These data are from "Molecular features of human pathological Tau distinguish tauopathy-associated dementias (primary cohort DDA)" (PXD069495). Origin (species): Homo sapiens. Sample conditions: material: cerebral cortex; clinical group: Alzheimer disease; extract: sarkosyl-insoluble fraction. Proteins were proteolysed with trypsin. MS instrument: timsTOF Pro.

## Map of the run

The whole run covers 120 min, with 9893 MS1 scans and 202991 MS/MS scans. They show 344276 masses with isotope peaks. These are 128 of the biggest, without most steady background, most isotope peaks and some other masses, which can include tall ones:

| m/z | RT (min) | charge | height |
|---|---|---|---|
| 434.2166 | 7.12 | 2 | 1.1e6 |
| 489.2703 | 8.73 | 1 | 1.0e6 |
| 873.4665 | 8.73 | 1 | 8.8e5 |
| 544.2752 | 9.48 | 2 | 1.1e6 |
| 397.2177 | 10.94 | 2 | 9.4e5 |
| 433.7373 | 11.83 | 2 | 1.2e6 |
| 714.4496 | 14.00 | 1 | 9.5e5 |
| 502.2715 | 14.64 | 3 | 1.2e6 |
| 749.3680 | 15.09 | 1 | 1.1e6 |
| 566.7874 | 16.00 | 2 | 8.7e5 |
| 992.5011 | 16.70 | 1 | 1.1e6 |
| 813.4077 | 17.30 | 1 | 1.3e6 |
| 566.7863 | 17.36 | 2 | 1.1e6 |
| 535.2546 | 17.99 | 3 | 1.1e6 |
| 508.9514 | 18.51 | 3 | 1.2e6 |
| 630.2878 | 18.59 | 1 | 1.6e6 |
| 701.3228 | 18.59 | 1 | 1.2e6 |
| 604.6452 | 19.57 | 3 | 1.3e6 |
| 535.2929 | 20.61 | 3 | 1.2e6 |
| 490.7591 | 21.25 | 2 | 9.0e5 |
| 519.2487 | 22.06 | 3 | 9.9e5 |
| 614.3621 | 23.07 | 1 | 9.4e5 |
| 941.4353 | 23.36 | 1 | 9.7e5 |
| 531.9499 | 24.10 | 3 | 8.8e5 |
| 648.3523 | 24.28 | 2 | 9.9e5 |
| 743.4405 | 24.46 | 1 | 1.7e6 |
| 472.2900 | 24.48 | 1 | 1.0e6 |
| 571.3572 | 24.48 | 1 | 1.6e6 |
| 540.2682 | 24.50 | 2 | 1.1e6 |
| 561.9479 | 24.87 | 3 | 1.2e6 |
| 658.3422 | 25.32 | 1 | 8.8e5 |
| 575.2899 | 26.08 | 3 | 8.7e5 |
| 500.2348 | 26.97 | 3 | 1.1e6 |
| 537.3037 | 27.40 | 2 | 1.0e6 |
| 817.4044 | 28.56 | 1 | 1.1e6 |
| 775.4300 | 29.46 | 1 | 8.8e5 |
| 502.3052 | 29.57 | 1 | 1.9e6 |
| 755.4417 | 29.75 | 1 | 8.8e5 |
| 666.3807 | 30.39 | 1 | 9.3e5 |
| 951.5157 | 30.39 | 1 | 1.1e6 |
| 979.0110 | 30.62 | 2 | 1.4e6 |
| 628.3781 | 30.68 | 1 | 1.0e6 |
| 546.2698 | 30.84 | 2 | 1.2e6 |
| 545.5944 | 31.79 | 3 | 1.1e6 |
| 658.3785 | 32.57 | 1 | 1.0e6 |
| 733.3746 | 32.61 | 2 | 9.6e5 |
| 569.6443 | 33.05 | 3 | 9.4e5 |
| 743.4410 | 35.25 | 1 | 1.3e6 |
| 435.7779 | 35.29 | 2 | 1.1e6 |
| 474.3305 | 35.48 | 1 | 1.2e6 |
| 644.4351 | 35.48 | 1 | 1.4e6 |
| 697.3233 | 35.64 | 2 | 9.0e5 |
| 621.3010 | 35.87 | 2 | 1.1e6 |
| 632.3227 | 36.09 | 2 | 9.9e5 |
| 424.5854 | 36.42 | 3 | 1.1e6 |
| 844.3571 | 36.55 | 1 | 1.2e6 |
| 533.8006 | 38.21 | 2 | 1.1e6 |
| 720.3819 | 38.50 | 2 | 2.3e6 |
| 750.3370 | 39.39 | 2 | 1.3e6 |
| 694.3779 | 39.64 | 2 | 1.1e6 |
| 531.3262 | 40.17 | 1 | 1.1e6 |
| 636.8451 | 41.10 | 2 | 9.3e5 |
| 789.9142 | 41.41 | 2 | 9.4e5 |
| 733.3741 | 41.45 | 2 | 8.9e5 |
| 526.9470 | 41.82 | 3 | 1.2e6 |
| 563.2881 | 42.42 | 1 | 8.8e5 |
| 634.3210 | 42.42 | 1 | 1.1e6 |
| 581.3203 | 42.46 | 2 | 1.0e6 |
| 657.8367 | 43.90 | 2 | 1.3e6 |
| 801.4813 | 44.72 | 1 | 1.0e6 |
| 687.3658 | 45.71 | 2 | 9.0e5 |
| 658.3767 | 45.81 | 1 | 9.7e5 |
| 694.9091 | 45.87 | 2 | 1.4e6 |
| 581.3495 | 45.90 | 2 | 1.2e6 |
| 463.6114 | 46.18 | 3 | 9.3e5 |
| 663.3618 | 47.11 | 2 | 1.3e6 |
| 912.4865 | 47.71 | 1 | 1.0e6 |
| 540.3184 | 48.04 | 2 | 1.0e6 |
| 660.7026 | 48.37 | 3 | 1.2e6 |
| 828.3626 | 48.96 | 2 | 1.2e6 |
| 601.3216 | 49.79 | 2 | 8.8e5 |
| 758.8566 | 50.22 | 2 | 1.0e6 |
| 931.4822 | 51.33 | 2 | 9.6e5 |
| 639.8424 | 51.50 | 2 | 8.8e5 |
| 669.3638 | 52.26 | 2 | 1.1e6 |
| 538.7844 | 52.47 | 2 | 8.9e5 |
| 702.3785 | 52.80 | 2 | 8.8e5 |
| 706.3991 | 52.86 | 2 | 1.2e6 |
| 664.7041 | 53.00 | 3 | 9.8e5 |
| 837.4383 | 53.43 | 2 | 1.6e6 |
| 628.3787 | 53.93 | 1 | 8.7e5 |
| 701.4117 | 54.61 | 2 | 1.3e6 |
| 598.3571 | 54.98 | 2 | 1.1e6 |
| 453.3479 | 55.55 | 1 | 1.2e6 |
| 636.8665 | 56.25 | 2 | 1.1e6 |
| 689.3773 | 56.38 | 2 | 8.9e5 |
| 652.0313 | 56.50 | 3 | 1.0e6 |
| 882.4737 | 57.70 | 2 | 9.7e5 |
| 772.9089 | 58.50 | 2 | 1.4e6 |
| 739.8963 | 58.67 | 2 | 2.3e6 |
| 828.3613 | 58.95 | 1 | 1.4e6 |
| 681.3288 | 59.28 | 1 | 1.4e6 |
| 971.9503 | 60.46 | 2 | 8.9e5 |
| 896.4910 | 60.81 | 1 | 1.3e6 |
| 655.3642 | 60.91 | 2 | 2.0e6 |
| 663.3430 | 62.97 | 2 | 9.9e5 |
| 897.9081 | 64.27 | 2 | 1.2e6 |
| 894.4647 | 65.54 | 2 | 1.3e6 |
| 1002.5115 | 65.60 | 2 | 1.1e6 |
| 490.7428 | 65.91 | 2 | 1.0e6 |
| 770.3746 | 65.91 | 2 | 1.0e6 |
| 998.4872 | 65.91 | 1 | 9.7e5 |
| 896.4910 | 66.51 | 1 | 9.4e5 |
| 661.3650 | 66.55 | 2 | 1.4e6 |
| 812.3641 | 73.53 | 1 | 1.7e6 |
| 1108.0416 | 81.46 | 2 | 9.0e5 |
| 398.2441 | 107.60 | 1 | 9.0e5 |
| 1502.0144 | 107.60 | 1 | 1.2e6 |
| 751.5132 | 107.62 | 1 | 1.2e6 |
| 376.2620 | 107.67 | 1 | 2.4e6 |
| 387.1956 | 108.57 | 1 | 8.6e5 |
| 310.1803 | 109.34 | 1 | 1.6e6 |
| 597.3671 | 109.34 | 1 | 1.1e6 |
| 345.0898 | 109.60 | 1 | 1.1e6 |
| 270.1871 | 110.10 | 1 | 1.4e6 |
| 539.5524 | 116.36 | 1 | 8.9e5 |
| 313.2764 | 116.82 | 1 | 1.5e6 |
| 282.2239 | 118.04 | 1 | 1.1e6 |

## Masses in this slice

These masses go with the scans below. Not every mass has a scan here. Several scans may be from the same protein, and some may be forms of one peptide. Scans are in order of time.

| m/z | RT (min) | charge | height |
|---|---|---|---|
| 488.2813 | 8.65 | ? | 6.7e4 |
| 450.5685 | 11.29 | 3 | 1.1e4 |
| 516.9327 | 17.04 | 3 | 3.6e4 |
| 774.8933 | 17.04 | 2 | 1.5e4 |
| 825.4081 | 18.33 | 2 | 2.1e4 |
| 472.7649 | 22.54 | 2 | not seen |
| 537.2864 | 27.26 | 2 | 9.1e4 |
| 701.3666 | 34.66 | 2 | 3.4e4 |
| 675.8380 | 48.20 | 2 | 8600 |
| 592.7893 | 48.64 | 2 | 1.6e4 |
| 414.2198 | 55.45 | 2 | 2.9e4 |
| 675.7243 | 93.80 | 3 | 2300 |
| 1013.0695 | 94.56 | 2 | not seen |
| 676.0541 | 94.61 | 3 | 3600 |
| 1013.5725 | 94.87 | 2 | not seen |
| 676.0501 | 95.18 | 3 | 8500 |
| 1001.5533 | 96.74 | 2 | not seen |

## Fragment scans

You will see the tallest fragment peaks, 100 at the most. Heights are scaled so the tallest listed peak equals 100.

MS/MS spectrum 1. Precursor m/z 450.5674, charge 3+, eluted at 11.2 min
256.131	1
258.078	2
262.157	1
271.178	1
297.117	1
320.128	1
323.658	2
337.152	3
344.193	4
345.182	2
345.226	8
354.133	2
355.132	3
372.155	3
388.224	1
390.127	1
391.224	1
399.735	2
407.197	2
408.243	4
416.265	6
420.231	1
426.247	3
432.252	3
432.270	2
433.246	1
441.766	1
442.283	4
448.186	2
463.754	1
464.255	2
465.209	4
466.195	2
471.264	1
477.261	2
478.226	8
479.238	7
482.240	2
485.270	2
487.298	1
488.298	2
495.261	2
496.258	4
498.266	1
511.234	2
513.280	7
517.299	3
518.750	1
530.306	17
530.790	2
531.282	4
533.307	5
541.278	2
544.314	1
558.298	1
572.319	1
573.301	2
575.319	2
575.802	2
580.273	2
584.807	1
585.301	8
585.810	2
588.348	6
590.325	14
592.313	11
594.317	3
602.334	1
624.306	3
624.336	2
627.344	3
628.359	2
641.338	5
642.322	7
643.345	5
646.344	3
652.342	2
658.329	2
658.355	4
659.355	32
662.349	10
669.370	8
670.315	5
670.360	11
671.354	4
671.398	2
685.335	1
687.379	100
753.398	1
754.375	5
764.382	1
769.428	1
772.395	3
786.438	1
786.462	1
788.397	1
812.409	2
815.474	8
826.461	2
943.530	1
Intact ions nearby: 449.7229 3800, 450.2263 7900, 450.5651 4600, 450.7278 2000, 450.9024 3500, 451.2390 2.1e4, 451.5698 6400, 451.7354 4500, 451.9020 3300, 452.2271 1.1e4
Putative IDs:
- YQDQKPGTSGLR (very high)
Source protein: Phosphoglucomutase-1 (PGM1, P36871)
Fragment annotation:
- 256.131: int(PGT)
- 271.178: y2-NH3+
- 344.193: y7++
- 345.226: y3+
- 390.127: b3-NH3+
- 408.243: y8++
- 432.252: y4+
- 463.754: y9-NH3++
- 533.307: y5+
- 572.319: y6-H2O+
- 573.301: y6-NH3+
- 584.807: y11-H2O++
- 585.301: y11-NH3++
- 590.325: y6+
- 669.370: y7-H2O+
- 670.360: y7-NH3+
- 687.379: y7+
- 815.474: y8+
- 943.530: y9+

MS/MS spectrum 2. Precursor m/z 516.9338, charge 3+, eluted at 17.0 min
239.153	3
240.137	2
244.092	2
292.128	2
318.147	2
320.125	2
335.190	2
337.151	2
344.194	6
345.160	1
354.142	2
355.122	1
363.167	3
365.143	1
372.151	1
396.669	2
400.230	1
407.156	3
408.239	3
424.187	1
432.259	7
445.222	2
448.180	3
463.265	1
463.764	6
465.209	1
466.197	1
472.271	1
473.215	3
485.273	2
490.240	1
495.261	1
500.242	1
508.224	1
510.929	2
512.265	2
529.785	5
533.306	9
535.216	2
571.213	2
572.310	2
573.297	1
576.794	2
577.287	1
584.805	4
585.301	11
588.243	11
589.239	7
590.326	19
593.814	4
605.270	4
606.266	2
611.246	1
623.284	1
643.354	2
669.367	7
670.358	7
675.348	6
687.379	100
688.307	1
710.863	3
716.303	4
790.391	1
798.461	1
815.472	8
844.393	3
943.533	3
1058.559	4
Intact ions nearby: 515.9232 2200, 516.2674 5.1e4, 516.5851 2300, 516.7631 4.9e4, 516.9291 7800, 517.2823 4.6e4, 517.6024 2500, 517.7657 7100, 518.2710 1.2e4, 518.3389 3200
Against scan 1, the neutral mass is about 199.10 Da heavier. The peaks in common include scan 1's y4+, y5+, y6+, y7+, y7++, y8+, y8++ and y9+.
Putative IDs:
- QAYQDQKPGTSGLR (very high)
Source protein: Phosphoglucomutase-1 (PGM1, P36871)
Fragment annotation:
- 244.092: int(QD)
- 292.128: int(YQ)
- 335.190: y7-H2O++
- 344.194: y7++
- 345.160: b3-H2O+
- 363.167: b3+
- 372.151: int(QDQ)
- 407.156: int(YQD)
- 408.239: y8++
- 432.259: y4+
- 463.265: y9-H2O++
- 472.271: y9++
- 473.215: b4-H2O+
- 510.929: prec-H2O+++
- 529.785: y10++
- 533.306: y5+
- 535.216: int(YQDQ)
- 572.310: y6-H2O+
- 573.297: y6-NH3+
- 584.805: y11-H2O++
- 585.301: y11-NH3++
- 588.243: b5-H2O+
- 590.326: y6+
- 593.814: y11++
- 669.367: y7-H2O+
- 670.358: y7-NH3+
- 675.348: y12++
- 687.379: y7+
- 710.863: y13++
- 716.303: b6-H2O+
- 815.472: y8+
- 844.393: b7-H2O+
- 943.533: y9+
- 1058.559: y10+

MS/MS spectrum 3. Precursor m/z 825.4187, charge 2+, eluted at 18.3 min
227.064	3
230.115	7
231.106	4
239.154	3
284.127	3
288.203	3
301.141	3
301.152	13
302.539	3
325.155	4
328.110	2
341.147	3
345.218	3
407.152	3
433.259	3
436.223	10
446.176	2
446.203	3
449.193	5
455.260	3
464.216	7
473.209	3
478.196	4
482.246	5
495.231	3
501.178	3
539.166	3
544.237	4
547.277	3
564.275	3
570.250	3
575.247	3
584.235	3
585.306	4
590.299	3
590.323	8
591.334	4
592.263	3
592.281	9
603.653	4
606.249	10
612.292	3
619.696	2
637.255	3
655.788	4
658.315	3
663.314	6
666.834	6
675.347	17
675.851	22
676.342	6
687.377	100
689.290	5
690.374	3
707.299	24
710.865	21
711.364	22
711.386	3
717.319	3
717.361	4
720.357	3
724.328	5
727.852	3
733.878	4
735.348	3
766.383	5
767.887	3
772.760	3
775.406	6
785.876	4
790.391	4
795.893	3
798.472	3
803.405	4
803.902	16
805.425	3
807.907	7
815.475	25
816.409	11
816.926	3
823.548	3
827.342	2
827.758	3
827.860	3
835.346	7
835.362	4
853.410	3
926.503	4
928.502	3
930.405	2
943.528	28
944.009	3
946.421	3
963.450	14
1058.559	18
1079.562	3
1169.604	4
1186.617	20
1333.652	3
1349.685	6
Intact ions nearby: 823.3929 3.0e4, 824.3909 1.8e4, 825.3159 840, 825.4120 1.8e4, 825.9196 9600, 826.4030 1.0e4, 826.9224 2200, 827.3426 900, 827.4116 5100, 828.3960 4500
Relative to scan 2, this peptide measures about 101.04 Da heavier. Shared peaks include scan 2's y6+, y7+, y8+, y9+, y10+, y12++ and y13++. Shifted by that mass: scan 2's b3+ to 464.216 (b4+ here).
Putative IDs:
- TQAYQDQKPGTSGLR (very high)
Source protein: Phosphoglucomutase-1 (PGM1, P36871)
Fragment annotation:
- 230.115: b2+
- 284.127: b3-NH3+
- 288.203: y2+
- 301.152: b3+
- 436.223: a4+
- 446.203: b4-H2O+
- 464.216: b4+
- 478.196: int(AYQD)
- 564.275: a5+
- 575.247: b5-NH3+
- 585.306: y11-NH3++
- 590.323: y6+
- 592.281: b5+
- 666.834: y12-NH3++
- 675.347: y12++
- 675.851: y12++ iso1
- 687.377: y7+
- 689.290: b6-H2O+
- 707.299: b6+
- 710.865: y13++
- 711.364: y13++ iso1
- 766.383: y14-NH3++
- 815.475: y8+
- 816.409: prec-H2O++
- 835.362: b7+
- 926.503: y9-NH3+
- 943.528: y9+
- 946.421: b8-NH3+
- 963.450: b8+
- 1058.559: y10+
- 1169.604: y11-NH3+
- 1186.617: y11+
- 1349.685: y12+

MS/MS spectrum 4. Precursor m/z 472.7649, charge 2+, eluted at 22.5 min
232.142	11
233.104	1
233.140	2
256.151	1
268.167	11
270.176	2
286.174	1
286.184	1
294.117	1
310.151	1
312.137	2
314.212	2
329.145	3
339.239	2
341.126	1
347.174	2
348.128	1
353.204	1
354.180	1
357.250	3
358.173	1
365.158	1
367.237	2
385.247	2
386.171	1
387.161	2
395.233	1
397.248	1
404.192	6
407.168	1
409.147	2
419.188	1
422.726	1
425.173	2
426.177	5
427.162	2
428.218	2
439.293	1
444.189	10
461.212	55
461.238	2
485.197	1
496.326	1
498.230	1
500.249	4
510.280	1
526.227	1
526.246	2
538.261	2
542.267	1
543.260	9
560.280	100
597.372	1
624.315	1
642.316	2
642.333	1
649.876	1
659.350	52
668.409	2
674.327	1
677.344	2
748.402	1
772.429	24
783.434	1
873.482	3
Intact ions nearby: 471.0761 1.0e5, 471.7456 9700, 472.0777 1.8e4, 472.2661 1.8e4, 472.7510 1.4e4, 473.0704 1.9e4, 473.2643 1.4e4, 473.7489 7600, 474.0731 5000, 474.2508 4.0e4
Putative IDs:
- ATLVVGGDGR (very high)
Source protein: Phosphoglucomutase-1 (PGM1, P36871)
Fragment annotation:
- 232.142: y2+
- 268.167: b3-H2O+
- 286.174: b3+
- 329.145: int(VGGD)
- 347.174: y3+
- 357.250: a4+
- 367.237: b4-H2O+
- 385.247: b4+
- 387.161: y4-NH3+
- 404.192: y4+
- 444.189: y5-NH3+
- 461.212: y5+
- 542.267: y6-H2O+
- 543.260: y6-NH3+
- 560.280: y6+
- 642.316: y7-NH3+
- 659.350: y7+
- 772.429: y8+
- 873.482: y9+

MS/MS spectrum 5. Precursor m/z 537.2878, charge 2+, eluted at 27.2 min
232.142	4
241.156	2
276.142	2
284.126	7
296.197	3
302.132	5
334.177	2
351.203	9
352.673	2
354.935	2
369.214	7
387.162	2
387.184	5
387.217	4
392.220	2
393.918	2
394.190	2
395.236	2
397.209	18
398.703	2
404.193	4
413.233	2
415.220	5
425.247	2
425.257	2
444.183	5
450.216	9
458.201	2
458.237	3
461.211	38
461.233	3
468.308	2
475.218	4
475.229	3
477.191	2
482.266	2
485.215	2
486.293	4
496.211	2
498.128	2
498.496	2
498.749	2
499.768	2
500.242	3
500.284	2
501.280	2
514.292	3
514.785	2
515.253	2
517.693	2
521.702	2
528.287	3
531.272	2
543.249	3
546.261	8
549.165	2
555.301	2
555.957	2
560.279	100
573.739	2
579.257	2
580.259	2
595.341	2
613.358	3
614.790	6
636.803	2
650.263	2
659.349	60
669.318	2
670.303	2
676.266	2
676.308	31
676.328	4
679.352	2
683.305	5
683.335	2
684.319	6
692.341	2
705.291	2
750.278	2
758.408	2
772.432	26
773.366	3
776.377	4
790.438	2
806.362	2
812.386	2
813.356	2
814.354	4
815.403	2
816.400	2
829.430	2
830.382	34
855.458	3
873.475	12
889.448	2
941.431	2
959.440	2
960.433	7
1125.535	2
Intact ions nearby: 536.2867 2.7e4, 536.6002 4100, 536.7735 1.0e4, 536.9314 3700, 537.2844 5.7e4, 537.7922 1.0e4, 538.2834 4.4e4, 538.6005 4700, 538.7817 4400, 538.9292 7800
Compared with scan 4, the neutral mass is about 129.05 Da heavier. The peaks in common include scan 4's y2+, y4+, y5+, y6+, y7+, y8+ and y9+. Moved by the same mass: scan 4's b3+ to 415.220 (b4+ here), b4+ to 514.292 (b5+ here).
Putative IDs:
- EATLVVGGDGR (very high)
Source protein: Phosphoglucomutase-1 (PGM1, P36871)
Fragment annotation:
- 232.142: y2+
- 284.126: b3-H2O+
- 302.132: b3+
- 387.162: y4-NH3+
- 397.209: b4-H2O+
- 404.193: y4+
- 415.220: b4+
- 444.183: y5-NH3+
- 461.211: y5+
- 486.293: a5+
- 514.292: b5+
- 543.249: y6-NH3+
- 560.279: y6+
- 595.341: b6-H2O+
- 613.358: b6+
- 659.349: y7+
- 772.432: y8+
- 873.475: y9+

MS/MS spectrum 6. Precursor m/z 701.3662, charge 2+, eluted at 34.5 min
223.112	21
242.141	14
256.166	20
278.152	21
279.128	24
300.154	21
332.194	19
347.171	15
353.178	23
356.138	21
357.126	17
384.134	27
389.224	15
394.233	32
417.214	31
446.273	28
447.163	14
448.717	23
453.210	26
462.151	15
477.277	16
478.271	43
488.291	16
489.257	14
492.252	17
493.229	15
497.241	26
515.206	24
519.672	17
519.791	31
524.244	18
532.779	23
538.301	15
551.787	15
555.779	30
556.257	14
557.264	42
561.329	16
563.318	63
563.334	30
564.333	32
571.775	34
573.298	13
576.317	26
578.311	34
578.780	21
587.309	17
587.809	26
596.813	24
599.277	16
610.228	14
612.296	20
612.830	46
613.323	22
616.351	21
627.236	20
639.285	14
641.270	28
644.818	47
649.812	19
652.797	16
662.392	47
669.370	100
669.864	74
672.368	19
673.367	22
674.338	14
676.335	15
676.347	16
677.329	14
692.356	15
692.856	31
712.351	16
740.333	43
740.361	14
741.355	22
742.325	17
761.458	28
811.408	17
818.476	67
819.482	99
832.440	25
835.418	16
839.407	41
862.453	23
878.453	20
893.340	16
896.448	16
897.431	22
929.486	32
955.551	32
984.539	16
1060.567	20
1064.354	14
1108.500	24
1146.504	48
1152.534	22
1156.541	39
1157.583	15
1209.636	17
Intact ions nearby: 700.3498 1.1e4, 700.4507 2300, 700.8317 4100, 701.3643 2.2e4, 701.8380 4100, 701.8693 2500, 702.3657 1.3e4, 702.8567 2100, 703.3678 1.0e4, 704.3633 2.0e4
Putative IDs:
- IDAM[+15.9949]HGVVGPYVK (very high)
Source protein: Phosphoglucomutase-1 (PGM1, P36871)
Fragment annotation:
- 256.166: int(GVV)
- 300.154: b3+
- 356.138: int(AM[+15.9949]H)
- 417.214: int(VGPY)
- 448.717: b9++
- 478.271: y9++
- 497.241: b10++
- 519.791: y10-CH4SO++
- 551.787: y10++
- 563.318: y5+
- 578.780: b11++
- 587.309: y11++
- 641.270: b6+
- 644.818: y12++
- 662.392: y6+
- 676.335: b7-CH4SO+
- 692.356: prec-H2O++
- 692.856: prec-NH3++
- 740.333: b7+
- 761.458: y7+
- 811.408: a8+
- 818.476: y8+
- 839.407: b8+
- 929.486: b10-CH4SO+
- 955.551: y9+
- 1156.541: b11+

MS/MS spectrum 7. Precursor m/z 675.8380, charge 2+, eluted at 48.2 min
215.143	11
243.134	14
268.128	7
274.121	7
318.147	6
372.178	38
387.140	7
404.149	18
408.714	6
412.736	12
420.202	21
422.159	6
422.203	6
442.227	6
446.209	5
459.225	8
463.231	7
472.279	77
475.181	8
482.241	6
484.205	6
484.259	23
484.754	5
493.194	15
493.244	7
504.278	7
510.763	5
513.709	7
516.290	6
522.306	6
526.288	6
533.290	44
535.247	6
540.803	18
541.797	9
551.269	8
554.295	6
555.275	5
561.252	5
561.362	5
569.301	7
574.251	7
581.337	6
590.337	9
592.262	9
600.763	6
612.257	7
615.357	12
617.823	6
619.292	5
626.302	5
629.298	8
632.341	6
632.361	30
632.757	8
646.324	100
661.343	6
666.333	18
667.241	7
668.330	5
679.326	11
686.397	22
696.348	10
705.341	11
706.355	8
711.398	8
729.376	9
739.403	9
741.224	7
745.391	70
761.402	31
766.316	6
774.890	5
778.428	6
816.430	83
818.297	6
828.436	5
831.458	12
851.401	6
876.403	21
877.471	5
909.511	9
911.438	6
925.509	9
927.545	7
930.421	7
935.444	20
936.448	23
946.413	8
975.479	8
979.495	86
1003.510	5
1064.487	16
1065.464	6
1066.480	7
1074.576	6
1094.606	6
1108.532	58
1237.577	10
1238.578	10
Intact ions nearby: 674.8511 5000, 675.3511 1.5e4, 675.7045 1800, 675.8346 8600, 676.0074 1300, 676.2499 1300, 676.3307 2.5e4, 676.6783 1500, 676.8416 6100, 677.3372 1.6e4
Putative IDs:
- IEEYAVC[+71.0371]PDLK (very high)
Source protein: Phosphoglucomutase-1 (PGM1, P36871)
Fragment annotation:
- 215.143: a2+
- 243.134: b2+
- 274.121: int(VC[+71.0371])
- 372.178: b3+
- 404.149: int(EEY-H2O)
- 408.714: y7++
- 422.159: int(EEY)
- 472.279: y4+
- 493.194: int(EEYA)
- 535.247: b4+
- 619.292: y10++
- 629.298: y5-NH3+
- 646.324: y5+
- 705.341: b6+
- 745.391: y6+
- 816.430: y7+
- 979.495: y8+
- 1108.532: y9+
- 1237.577: y10+
- 1238.578: y10+ iso1

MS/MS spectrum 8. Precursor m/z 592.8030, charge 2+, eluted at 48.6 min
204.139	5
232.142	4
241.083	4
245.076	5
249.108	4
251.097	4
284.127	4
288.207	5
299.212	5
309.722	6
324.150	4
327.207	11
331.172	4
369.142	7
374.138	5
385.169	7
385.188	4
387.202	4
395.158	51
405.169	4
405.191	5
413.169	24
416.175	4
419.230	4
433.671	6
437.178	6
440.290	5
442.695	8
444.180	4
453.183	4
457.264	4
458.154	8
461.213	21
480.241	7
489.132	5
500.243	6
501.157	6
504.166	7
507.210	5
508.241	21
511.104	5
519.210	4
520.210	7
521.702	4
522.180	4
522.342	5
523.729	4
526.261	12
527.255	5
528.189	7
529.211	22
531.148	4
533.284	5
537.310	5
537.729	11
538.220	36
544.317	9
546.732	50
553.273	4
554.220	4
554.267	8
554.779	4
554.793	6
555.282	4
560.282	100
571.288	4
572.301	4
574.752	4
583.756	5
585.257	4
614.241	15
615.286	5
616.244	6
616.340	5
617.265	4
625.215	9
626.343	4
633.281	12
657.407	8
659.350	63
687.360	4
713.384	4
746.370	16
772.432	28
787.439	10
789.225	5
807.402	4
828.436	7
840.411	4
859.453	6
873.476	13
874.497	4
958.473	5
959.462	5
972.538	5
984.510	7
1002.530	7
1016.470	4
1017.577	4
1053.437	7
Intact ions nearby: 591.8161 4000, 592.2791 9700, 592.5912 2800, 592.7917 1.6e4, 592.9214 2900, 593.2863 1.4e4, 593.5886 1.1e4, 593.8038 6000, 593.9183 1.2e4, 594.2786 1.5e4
Relative to scan 5, this peptide measures about 111.03 Da heavier. Shared peaks include that scan's y2+, y5+, y6+, y7+, y8+ and y9+. Shifted by that mass: scan 5's b3+ to 413.169 (b4+ here).
Putative IDs:
- [-17.0265]-QEATLVVGGDGR (very high)
Source protein: Phosphoglucomutase-1 (PGM1, P36871)
Fragment annotation:
- 232.142: y2+
- 241.083: b2+
- 284.127: a3+
- 395.158: b4-H2O+
- 413.169: b4+
- 461.213: y5+
- 508.241: b5-H2O+
- 560.282: y6+
- 659.350: y7+
- 772.432: y8+
- 873.476: y9+
Probable second peptide in the scan: NVLLLGEDGAGK (2+, m/z 593.33): b3+ 327.207, b4+ 440.290, y8+ 746.370, y9+ 859.453, y10+ 972.538

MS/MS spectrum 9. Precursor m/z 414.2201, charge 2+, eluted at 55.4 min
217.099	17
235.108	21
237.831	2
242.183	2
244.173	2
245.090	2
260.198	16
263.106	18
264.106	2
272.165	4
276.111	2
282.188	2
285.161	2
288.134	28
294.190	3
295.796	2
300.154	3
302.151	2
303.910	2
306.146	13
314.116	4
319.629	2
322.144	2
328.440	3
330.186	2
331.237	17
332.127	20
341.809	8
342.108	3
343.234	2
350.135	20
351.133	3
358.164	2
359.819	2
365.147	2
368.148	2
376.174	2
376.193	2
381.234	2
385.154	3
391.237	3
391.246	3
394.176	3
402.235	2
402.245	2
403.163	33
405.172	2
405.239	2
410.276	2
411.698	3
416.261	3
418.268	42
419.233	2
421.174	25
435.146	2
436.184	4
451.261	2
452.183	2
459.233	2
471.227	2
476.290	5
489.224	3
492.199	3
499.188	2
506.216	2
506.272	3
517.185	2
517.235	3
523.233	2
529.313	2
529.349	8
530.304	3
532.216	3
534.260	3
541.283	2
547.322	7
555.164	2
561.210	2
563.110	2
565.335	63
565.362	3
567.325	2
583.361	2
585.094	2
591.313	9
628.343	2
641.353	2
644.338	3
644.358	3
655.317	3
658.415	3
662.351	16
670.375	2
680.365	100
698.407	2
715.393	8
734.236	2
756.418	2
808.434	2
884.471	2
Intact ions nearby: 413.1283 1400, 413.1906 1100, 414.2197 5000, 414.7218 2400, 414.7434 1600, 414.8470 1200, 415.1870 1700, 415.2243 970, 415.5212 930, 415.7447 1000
Putative IDs:
- FDFSALK (very high)
Source protein: Phosphoglucomutase-1 (PGM1, P36871)
Fragment annotation:
- 235.108: a2+
- 245.090: b2-H2O+
- 260.198: y2+
- 263.106: b2+
- 288.134: int(FSA-H2O)
- 306.146: int(FSA)
- 331.237: y3+
- 332.127: int(DFS-H2O)
- 350.135: int(DFS)
- 418.268: y4+
- 419.233: int(FSAL)
- 421.174: int(DFSA)
- 547.322: y5-H2O+
- 565.335: y5+
- 662.351: y6-H2O+
- 680.365: y6+

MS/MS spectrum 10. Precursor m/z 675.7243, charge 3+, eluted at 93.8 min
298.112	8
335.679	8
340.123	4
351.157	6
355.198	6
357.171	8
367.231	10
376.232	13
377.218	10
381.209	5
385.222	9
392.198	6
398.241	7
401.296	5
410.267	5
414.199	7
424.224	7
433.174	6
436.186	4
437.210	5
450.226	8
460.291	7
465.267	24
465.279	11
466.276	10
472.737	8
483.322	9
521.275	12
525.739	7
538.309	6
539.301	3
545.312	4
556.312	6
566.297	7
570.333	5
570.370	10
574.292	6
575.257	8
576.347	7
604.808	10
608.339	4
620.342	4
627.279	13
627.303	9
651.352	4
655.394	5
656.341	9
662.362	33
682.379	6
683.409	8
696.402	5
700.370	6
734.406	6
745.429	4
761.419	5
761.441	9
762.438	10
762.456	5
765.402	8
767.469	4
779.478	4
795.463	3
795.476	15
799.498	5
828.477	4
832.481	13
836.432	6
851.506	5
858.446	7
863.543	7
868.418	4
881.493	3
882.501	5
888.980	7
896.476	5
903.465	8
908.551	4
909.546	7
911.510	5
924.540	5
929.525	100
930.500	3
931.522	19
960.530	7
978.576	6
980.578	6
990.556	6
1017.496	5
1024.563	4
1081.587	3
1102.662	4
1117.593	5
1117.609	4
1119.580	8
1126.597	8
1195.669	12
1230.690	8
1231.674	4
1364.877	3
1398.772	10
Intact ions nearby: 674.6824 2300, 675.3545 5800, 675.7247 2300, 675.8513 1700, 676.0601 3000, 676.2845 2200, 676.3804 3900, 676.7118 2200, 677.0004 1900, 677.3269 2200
Putative IDs:
- LVIGQNGILSTPAVSC[+71.0371]IIR (high)
Source protein: Phosphoglucomutase-1 (PGM1, P36871)
Fragment annotation:
- 355.198: int(PAVS)
- 398.241: int(VIGQ)
- 465.267: y8++
- 608.339: b6-NH3+
- 662.362: y5+
- 682.379: b7+
- 761.441: y6+
- 795.476: b8+
- 832.481: y7+
- 908.551: b9+
- 911.510: y8-H2O+
- 929.525: y8+
- 978.576: b10-NH3+
- 1117.609: y10+
- 1230.690: y11+

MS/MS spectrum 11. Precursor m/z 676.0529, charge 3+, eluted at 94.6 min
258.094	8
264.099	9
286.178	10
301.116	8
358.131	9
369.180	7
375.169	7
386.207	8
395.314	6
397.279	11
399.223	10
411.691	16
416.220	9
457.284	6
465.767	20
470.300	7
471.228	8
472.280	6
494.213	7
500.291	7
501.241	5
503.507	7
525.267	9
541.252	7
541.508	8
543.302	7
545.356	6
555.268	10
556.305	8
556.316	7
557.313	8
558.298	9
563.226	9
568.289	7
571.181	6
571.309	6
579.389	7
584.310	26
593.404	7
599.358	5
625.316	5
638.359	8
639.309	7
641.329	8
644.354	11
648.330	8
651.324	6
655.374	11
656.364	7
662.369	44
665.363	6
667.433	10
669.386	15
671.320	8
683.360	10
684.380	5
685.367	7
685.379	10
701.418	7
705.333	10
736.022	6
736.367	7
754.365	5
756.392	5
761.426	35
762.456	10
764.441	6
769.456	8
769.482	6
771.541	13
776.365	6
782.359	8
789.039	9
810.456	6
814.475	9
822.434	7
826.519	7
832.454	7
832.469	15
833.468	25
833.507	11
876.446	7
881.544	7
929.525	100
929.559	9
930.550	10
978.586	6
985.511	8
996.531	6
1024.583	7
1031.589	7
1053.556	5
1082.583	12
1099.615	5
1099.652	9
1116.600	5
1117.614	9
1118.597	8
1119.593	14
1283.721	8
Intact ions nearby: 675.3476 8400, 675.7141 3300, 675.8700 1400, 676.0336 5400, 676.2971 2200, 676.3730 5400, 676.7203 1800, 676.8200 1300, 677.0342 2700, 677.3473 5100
Relative to scan 10, this peptide measures about 0.99 Da heavier. Recurring here: that scan's y5+, y6+, y7+, y8+ and y10+. Shifted by that mass: that scan's b7+ to 683.360.
Putative IDs:
- LVIGQN[+0.9840]GILSTPAVSC[+71.0371]IIR (high)
Source protein: Phosphoglucomutase-1 (PGM1, P36871)
Fragment annotation:
- 301.116: int(GQN[+0.9840])
- 375.169: int(SC[+71.0371]I)
- 399.223: int(N[+0.9840]GIL)
- 558.298: y4-NH3+
- 644.354: y5-H2O+
- 655.374: a7+
- 662.369: y5+
- 665.363: b7-H2O+
- 683.360: b7+
- 761.426: y6+
- 814.475: y7-H2O+
- 822.434: y15++
- 832.469: y7+
- 929.525: y8+
- 1117.614: y10+

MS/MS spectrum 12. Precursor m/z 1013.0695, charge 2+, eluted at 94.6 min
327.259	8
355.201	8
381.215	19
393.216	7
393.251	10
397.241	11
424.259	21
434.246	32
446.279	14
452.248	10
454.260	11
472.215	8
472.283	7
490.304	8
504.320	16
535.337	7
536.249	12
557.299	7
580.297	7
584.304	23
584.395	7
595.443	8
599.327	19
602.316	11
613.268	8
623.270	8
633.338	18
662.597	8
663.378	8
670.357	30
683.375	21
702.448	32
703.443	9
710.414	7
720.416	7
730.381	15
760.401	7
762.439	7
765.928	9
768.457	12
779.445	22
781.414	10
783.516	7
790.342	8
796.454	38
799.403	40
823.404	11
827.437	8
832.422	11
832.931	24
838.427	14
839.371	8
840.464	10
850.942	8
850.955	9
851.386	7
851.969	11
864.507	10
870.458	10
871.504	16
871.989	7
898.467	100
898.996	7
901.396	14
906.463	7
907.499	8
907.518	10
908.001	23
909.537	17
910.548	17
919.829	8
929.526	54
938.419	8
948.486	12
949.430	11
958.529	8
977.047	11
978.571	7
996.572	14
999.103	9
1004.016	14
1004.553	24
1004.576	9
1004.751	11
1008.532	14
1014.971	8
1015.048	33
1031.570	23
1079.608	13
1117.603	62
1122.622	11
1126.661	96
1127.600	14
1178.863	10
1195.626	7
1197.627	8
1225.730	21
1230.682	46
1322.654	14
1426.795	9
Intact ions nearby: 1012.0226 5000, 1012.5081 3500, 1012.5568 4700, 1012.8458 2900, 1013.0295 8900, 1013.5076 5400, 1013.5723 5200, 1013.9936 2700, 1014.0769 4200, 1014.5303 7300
Putative IDs:
- APPSVFAEVPQAQPVLVFK at M+1 (moderate)
Source protein: Aspartate aminotransferase, cytoplasmic (GOT1, P17174), if the peptide is right
Fragment annotation:
- 381.215: int(PPSV)
- 393.251: y3+
- 434.246: b5-H2O+
- 452.248: b5+
- 599.327: b6+
- 670.357: b7+
- 702.448: y6+
- 799.403: b8+
- 898.467: b9+
- 977.047: y18++
- 1126.661: y10+
- 1225.730: y11+
- 1322.654: b13+

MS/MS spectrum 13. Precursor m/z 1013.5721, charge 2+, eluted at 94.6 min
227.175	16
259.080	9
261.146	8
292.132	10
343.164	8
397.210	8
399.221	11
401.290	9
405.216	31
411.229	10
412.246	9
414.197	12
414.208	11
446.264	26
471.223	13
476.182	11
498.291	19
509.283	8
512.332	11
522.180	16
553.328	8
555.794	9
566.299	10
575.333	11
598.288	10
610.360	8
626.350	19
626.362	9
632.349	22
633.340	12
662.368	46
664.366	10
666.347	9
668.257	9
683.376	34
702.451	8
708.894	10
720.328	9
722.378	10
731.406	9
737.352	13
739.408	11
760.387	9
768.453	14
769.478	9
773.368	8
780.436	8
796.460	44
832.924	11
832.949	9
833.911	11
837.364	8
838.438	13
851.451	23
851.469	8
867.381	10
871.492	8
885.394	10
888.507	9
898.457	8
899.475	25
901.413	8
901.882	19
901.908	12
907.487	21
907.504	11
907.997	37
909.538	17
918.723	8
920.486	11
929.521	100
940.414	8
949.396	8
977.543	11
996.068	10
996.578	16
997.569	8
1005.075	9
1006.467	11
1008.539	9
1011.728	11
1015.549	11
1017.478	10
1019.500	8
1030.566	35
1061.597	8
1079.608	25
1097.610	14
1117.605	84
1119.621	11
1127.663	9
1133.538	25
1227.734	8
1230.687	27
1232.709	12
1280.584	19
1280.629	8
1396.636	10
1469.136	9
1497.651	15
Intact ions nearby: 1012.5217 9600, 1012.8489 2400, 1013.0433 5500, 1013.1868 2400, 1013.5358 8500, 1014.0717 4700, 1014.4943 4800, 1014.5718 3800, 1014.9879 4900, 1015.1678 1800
Same neutral mass as scan 11, in a different charge state and at about the same time. Recurring here: scan 11's b7+, y5+, y8+ and y10+.
Putative IDs:
- LVIGQN[+0.9840]GILSTPAVSC[+71.0371]IIR (high)
- LVIGQ[+0.9840]NGILSTPAVSC[+71.0371]IIR (very low)
These differ only in where the modification sits.
Source protein: Phosphoglucomutase-1 (PGM1, P36871)
Fragment annotation, taking the likeliest candidate:
- 399.221: int(N[+0.9840]GIL)
- 401.290: y3+
- 414.197: int(IGQN[+0.9840])
- 575.333: y4+
- 626.350: b6+
- 662.368: y5+
- 666.347: b7-NH3+
- 683.376: b7+
- 796.460: b8+
- 907.504: y17++
- 909.538: b9+
- 929.521: y8+
- 996.578: b10+
- 1005.075: prec-NH3++
- 1030.566: y9+
- 1079.608: b11-H2O+
- 1097.610: b11+
- 1117.605: y10+
- 1230.687: y11+

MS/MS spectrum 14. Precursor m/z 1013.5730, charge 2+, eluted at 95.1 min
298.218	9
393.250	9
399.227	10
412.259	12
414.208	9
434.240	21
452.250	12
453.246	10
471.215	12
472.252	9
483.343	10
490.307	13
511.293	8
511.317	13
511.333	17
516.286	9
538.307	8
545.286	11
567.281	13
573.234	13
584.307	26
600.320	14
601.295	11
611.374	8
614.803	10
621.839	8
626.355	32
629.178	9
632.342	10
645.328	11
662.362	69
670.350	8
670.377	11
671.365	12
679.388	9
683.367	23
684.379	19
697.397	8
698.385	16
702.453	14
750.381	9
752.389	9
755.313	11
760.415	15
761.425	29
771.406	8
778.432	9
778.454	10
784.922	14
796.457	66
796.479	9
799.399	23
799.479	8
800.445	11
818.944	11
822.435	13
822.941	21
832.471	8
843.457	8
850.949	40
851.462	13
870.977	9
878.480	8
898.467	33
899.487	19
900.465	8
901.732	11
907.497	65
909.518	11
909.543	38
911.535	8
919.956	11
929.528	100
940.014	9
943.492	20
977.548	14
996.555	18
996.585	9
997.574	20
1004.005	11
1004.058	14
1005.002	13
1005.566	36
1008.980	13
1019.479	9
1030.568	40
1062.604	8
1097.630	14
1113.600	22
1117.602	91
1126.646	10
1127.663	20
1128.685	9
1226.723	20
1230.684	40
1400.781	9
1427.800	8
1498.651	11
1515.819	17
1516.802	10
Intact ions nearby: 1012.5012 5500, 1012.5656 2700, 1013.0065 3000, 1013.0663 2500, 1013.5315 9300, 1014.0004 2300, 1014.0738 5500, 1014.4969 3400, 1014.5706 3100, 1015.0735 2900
The same precursor as scan 13. Recurring here: scan 13's b10+, b11+, y5+, y8+, y9+, y10+, y11+ and y17++.
Putative IDs:
- LVIGQN[+0.9840]GILSTPAVSC[+71.0371]IIR (very high)
Source protein: Phosphoglucomutase-1 (PGM1, P36871)
Fragment annotation:
- 399.227: int(N[+0.9840]GIL)
- 511.317: b5+
- 626.355: b6+
- 645.328: y5-NH3+
- 662.362: y5+
- 683.367: b7+
- 761.425: y6+
- 778.454: b8-H2O+
- 796.457: b8+
- 822.435: y15++
- 822.941: y15++ iso1
- 832.471: y7+
- 850.949: y16++
- 907.497: y17++
- 909.543: b9+
- 929.528: y8+
- 996.585: b10+
- 1030.568: y9+
- 1097.630: b11+
- 1117.602: y10+
- 1230.684: y11+
- 1400.781: y13+
- 1515.819: y14+

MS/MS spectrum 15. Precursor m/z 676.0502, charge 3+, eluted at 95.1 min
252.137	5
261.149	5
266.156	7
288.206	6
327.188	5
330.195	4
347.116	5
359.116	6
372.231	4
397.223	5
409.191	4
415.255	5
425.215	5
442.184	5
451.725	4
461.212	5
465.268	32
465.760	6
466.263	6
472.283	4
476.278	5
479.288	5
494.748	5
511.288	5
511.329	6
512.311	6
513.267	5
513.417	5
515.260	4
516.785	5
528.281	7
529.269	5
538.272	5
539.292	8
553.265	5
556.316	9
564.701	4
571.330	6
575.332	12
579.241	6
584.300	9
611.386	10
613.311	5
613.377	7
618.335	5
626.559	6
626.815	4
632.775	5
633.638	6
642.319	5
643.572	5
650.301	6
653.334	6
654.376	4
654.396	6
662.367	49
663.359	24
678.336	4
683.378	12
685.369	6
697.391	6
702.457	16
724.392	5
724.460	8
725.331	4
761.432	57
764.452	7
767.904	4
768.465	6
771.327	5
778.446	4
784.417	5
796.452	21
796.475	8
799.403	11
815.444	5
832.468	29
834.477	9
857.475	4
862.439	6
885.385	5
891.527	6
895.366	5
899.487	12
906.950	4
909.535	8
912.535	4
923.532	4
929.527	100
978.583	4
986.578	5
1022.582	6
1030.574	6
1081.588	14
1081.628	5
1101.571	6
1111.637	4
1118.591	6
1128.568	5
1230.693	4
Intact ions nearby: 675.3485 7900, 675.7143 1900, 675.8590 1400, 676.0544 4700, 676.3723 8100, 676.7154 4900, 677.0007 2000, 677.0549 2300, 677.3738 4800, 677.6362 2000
Same neutral mass as scan 13, in a different charge state. Shared peaks include scan 13's b7+, b8+, b9+, y4+, y5+, y8+, y9+ and y11+.
Putative IDs:
- LVIGQN[+0.9840]GILSTPAVSC[+71.0371]IIR (moderate)
- LVIGQ[+0.9840]NGILSTPAVSC[+71.0371]IIR (very low)
These differ only in where the modification sits.
Source protein: Phosphoglucomutase-1 (PGM1, P36871)
Fragment annotation, taking the likeliest candidate:
- 288.206: y2+
- 415.255: int(ILST)
- 465.268: y8++
- 511.329: b5+
- 575.332: y4+
- 662.367: y5+
- 683.378: b7+
- 761.432: y6+
- 768.465: a8+
- 778.446: b8-H2O+
- 796.452: b8+
- 815.444: y7-NH3+
- 832.468: y7+
- 891.527: b9-H2O+
- 909.535: b9+
- 929.527: y8+
- 1030.574: y9+
- 1230.693: y11+

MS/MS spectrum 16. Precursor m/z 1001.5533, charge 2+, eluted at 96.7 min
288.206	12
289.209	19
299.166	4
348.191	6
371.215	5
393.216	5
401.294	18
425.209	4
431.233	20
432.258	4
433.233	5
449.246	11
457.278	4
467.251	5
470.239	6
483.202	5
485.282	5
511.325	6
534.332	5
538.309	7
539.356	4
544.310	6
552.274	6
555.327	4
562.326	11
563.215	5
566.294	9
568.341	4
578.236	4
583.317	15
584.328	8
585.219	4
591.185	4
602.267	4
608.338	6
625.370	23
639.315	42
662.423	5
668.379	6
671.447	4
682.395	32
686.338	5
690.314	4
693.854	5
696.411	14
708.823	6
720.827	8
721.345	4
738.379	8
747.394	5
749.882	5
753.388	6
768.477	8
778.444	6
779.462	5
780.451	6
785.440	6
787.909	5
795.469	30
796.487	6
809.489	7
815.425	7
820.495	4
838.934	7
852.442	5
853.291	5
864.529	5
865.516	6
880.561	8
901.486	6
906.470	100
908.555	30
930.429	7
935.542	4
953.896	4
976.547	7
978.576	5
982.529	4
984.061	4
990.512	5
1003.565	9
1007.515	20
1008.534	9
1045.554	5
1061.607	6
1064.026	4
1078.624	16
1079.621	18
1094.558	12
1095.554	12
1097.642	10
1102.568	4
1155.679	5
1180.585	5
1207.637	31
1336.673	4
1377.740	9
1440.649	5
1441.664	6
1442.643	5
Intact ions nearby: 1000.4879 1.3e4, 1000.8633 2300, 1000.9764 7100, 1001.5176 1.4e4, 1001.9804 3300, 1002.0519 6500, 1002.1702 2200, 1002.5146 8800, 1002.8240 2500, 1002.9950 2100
Against scan 10, this peptide measures about 23.06 Da lighter. The peaks in common include scan 10's b7+, b8+ and b9+. Moved by the same mass: that scan's y5+ to 639.315, y6+ to 738.379, y8+ to 906.470, y10+ to 1094.558, y11+ to 1207.637.
Putative IDs:
- LVIGQNGILSTPAVSC[+47.9847]IIR (high)
Source protein: Phosphoglucomutase-1 (PGM1, P36871)
Fragment annotation:
- 288.206: y2+
- 401.294: y3+
- 511.325: b5+
- 552.274: y4+
- 608.338: b6-NH3+
- 625.370: b6+
- 639.315: y5+
- 682.395: b7+
- 721.345: y6-NH3+
- 738.379: y6+
- 778.444: b8-NH3+
- 795.469: b8+
- 838.934: y16++
- 880.561: a9+
- 906.470: y8+
- 908.555: b9+
- 978.576: b10-NH3+
- 990.512: y9-NH3+
- 1007.515: y9+
- 1078.624: b11-H2O+
- 1079.621: b11-NH3+
- 1094.558: y10+
- 1095.554: y10+ iso1
- 1207.637: y11+
- 1377.740: y13+

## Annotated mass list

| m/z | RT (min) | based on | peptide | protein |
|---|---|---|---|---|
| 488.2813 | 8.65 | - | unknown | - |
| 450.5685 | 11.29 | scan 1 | YQDQKPGTSGLR | PGM1 |
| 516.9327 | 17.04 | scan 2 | QAYQDQKPGTSGLR | PGM1 |
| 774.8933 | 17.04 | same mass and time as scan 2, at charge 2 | QAYQDQKPGTSGLR | PGM1 |
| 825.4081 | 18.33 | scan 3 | TQAYQDQKPGTSGLR | PGM1 |
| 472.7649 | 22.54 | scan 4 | ATLVVGGDGR | PGM1 |
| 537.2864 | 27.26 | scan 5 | EATLVVGGDGR | PGM1 |
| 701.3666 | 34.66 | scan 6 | IDAM[+15.9949]HGVVGPYVK | PGM1 |
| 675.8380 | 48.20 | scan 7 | IEEYAVC[+71.0371]PDLK | PGM1 |
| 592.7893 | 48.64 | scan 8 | [-17.0265]-QEATLVVGGDGR | PGM1 |
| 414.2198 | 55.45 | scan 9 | FDFSALK | PGM1 |
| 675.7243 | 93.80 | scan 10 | LVIGQNGILSTPAVSC[+71.0371]IIR | PGM1 |
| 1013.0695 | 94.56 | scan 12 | APPSVFAEVPQAQPVLVFK at M+1 (uncertain) | GOT1, if the peptide is right |
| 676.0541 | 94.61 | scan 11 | LVIGQN[+0.9840]GILSTPAVSC[+71.0371]IIR | PGM1 |
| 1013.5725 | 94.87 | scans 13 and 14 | LVIGQN[+0.9840]GILSTPAVSC[+71.0371]IIR | PGM1 |
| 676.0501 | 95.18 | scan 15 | LVIGQN[+0.9840]GILSTPAVSC[+71.0371]IIR (site uncertain) | PGM1 |
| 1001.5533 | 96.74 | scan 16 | LVIGQNGILSTPAVSC[+47.9847]IIR | PGM1 |

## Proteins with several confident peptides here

- Scans 1, 2, 3, 4, 5, 6, 7, 8, 9, 10, 11, 13, 14, 15 and 16: 10 peptides of Phosphoglucomutase-1 (PGM1, P36871). These scans cover residues 9-23, 53-64, 86-104, 154-164, 203-209 and 222-234 of its 562 residues.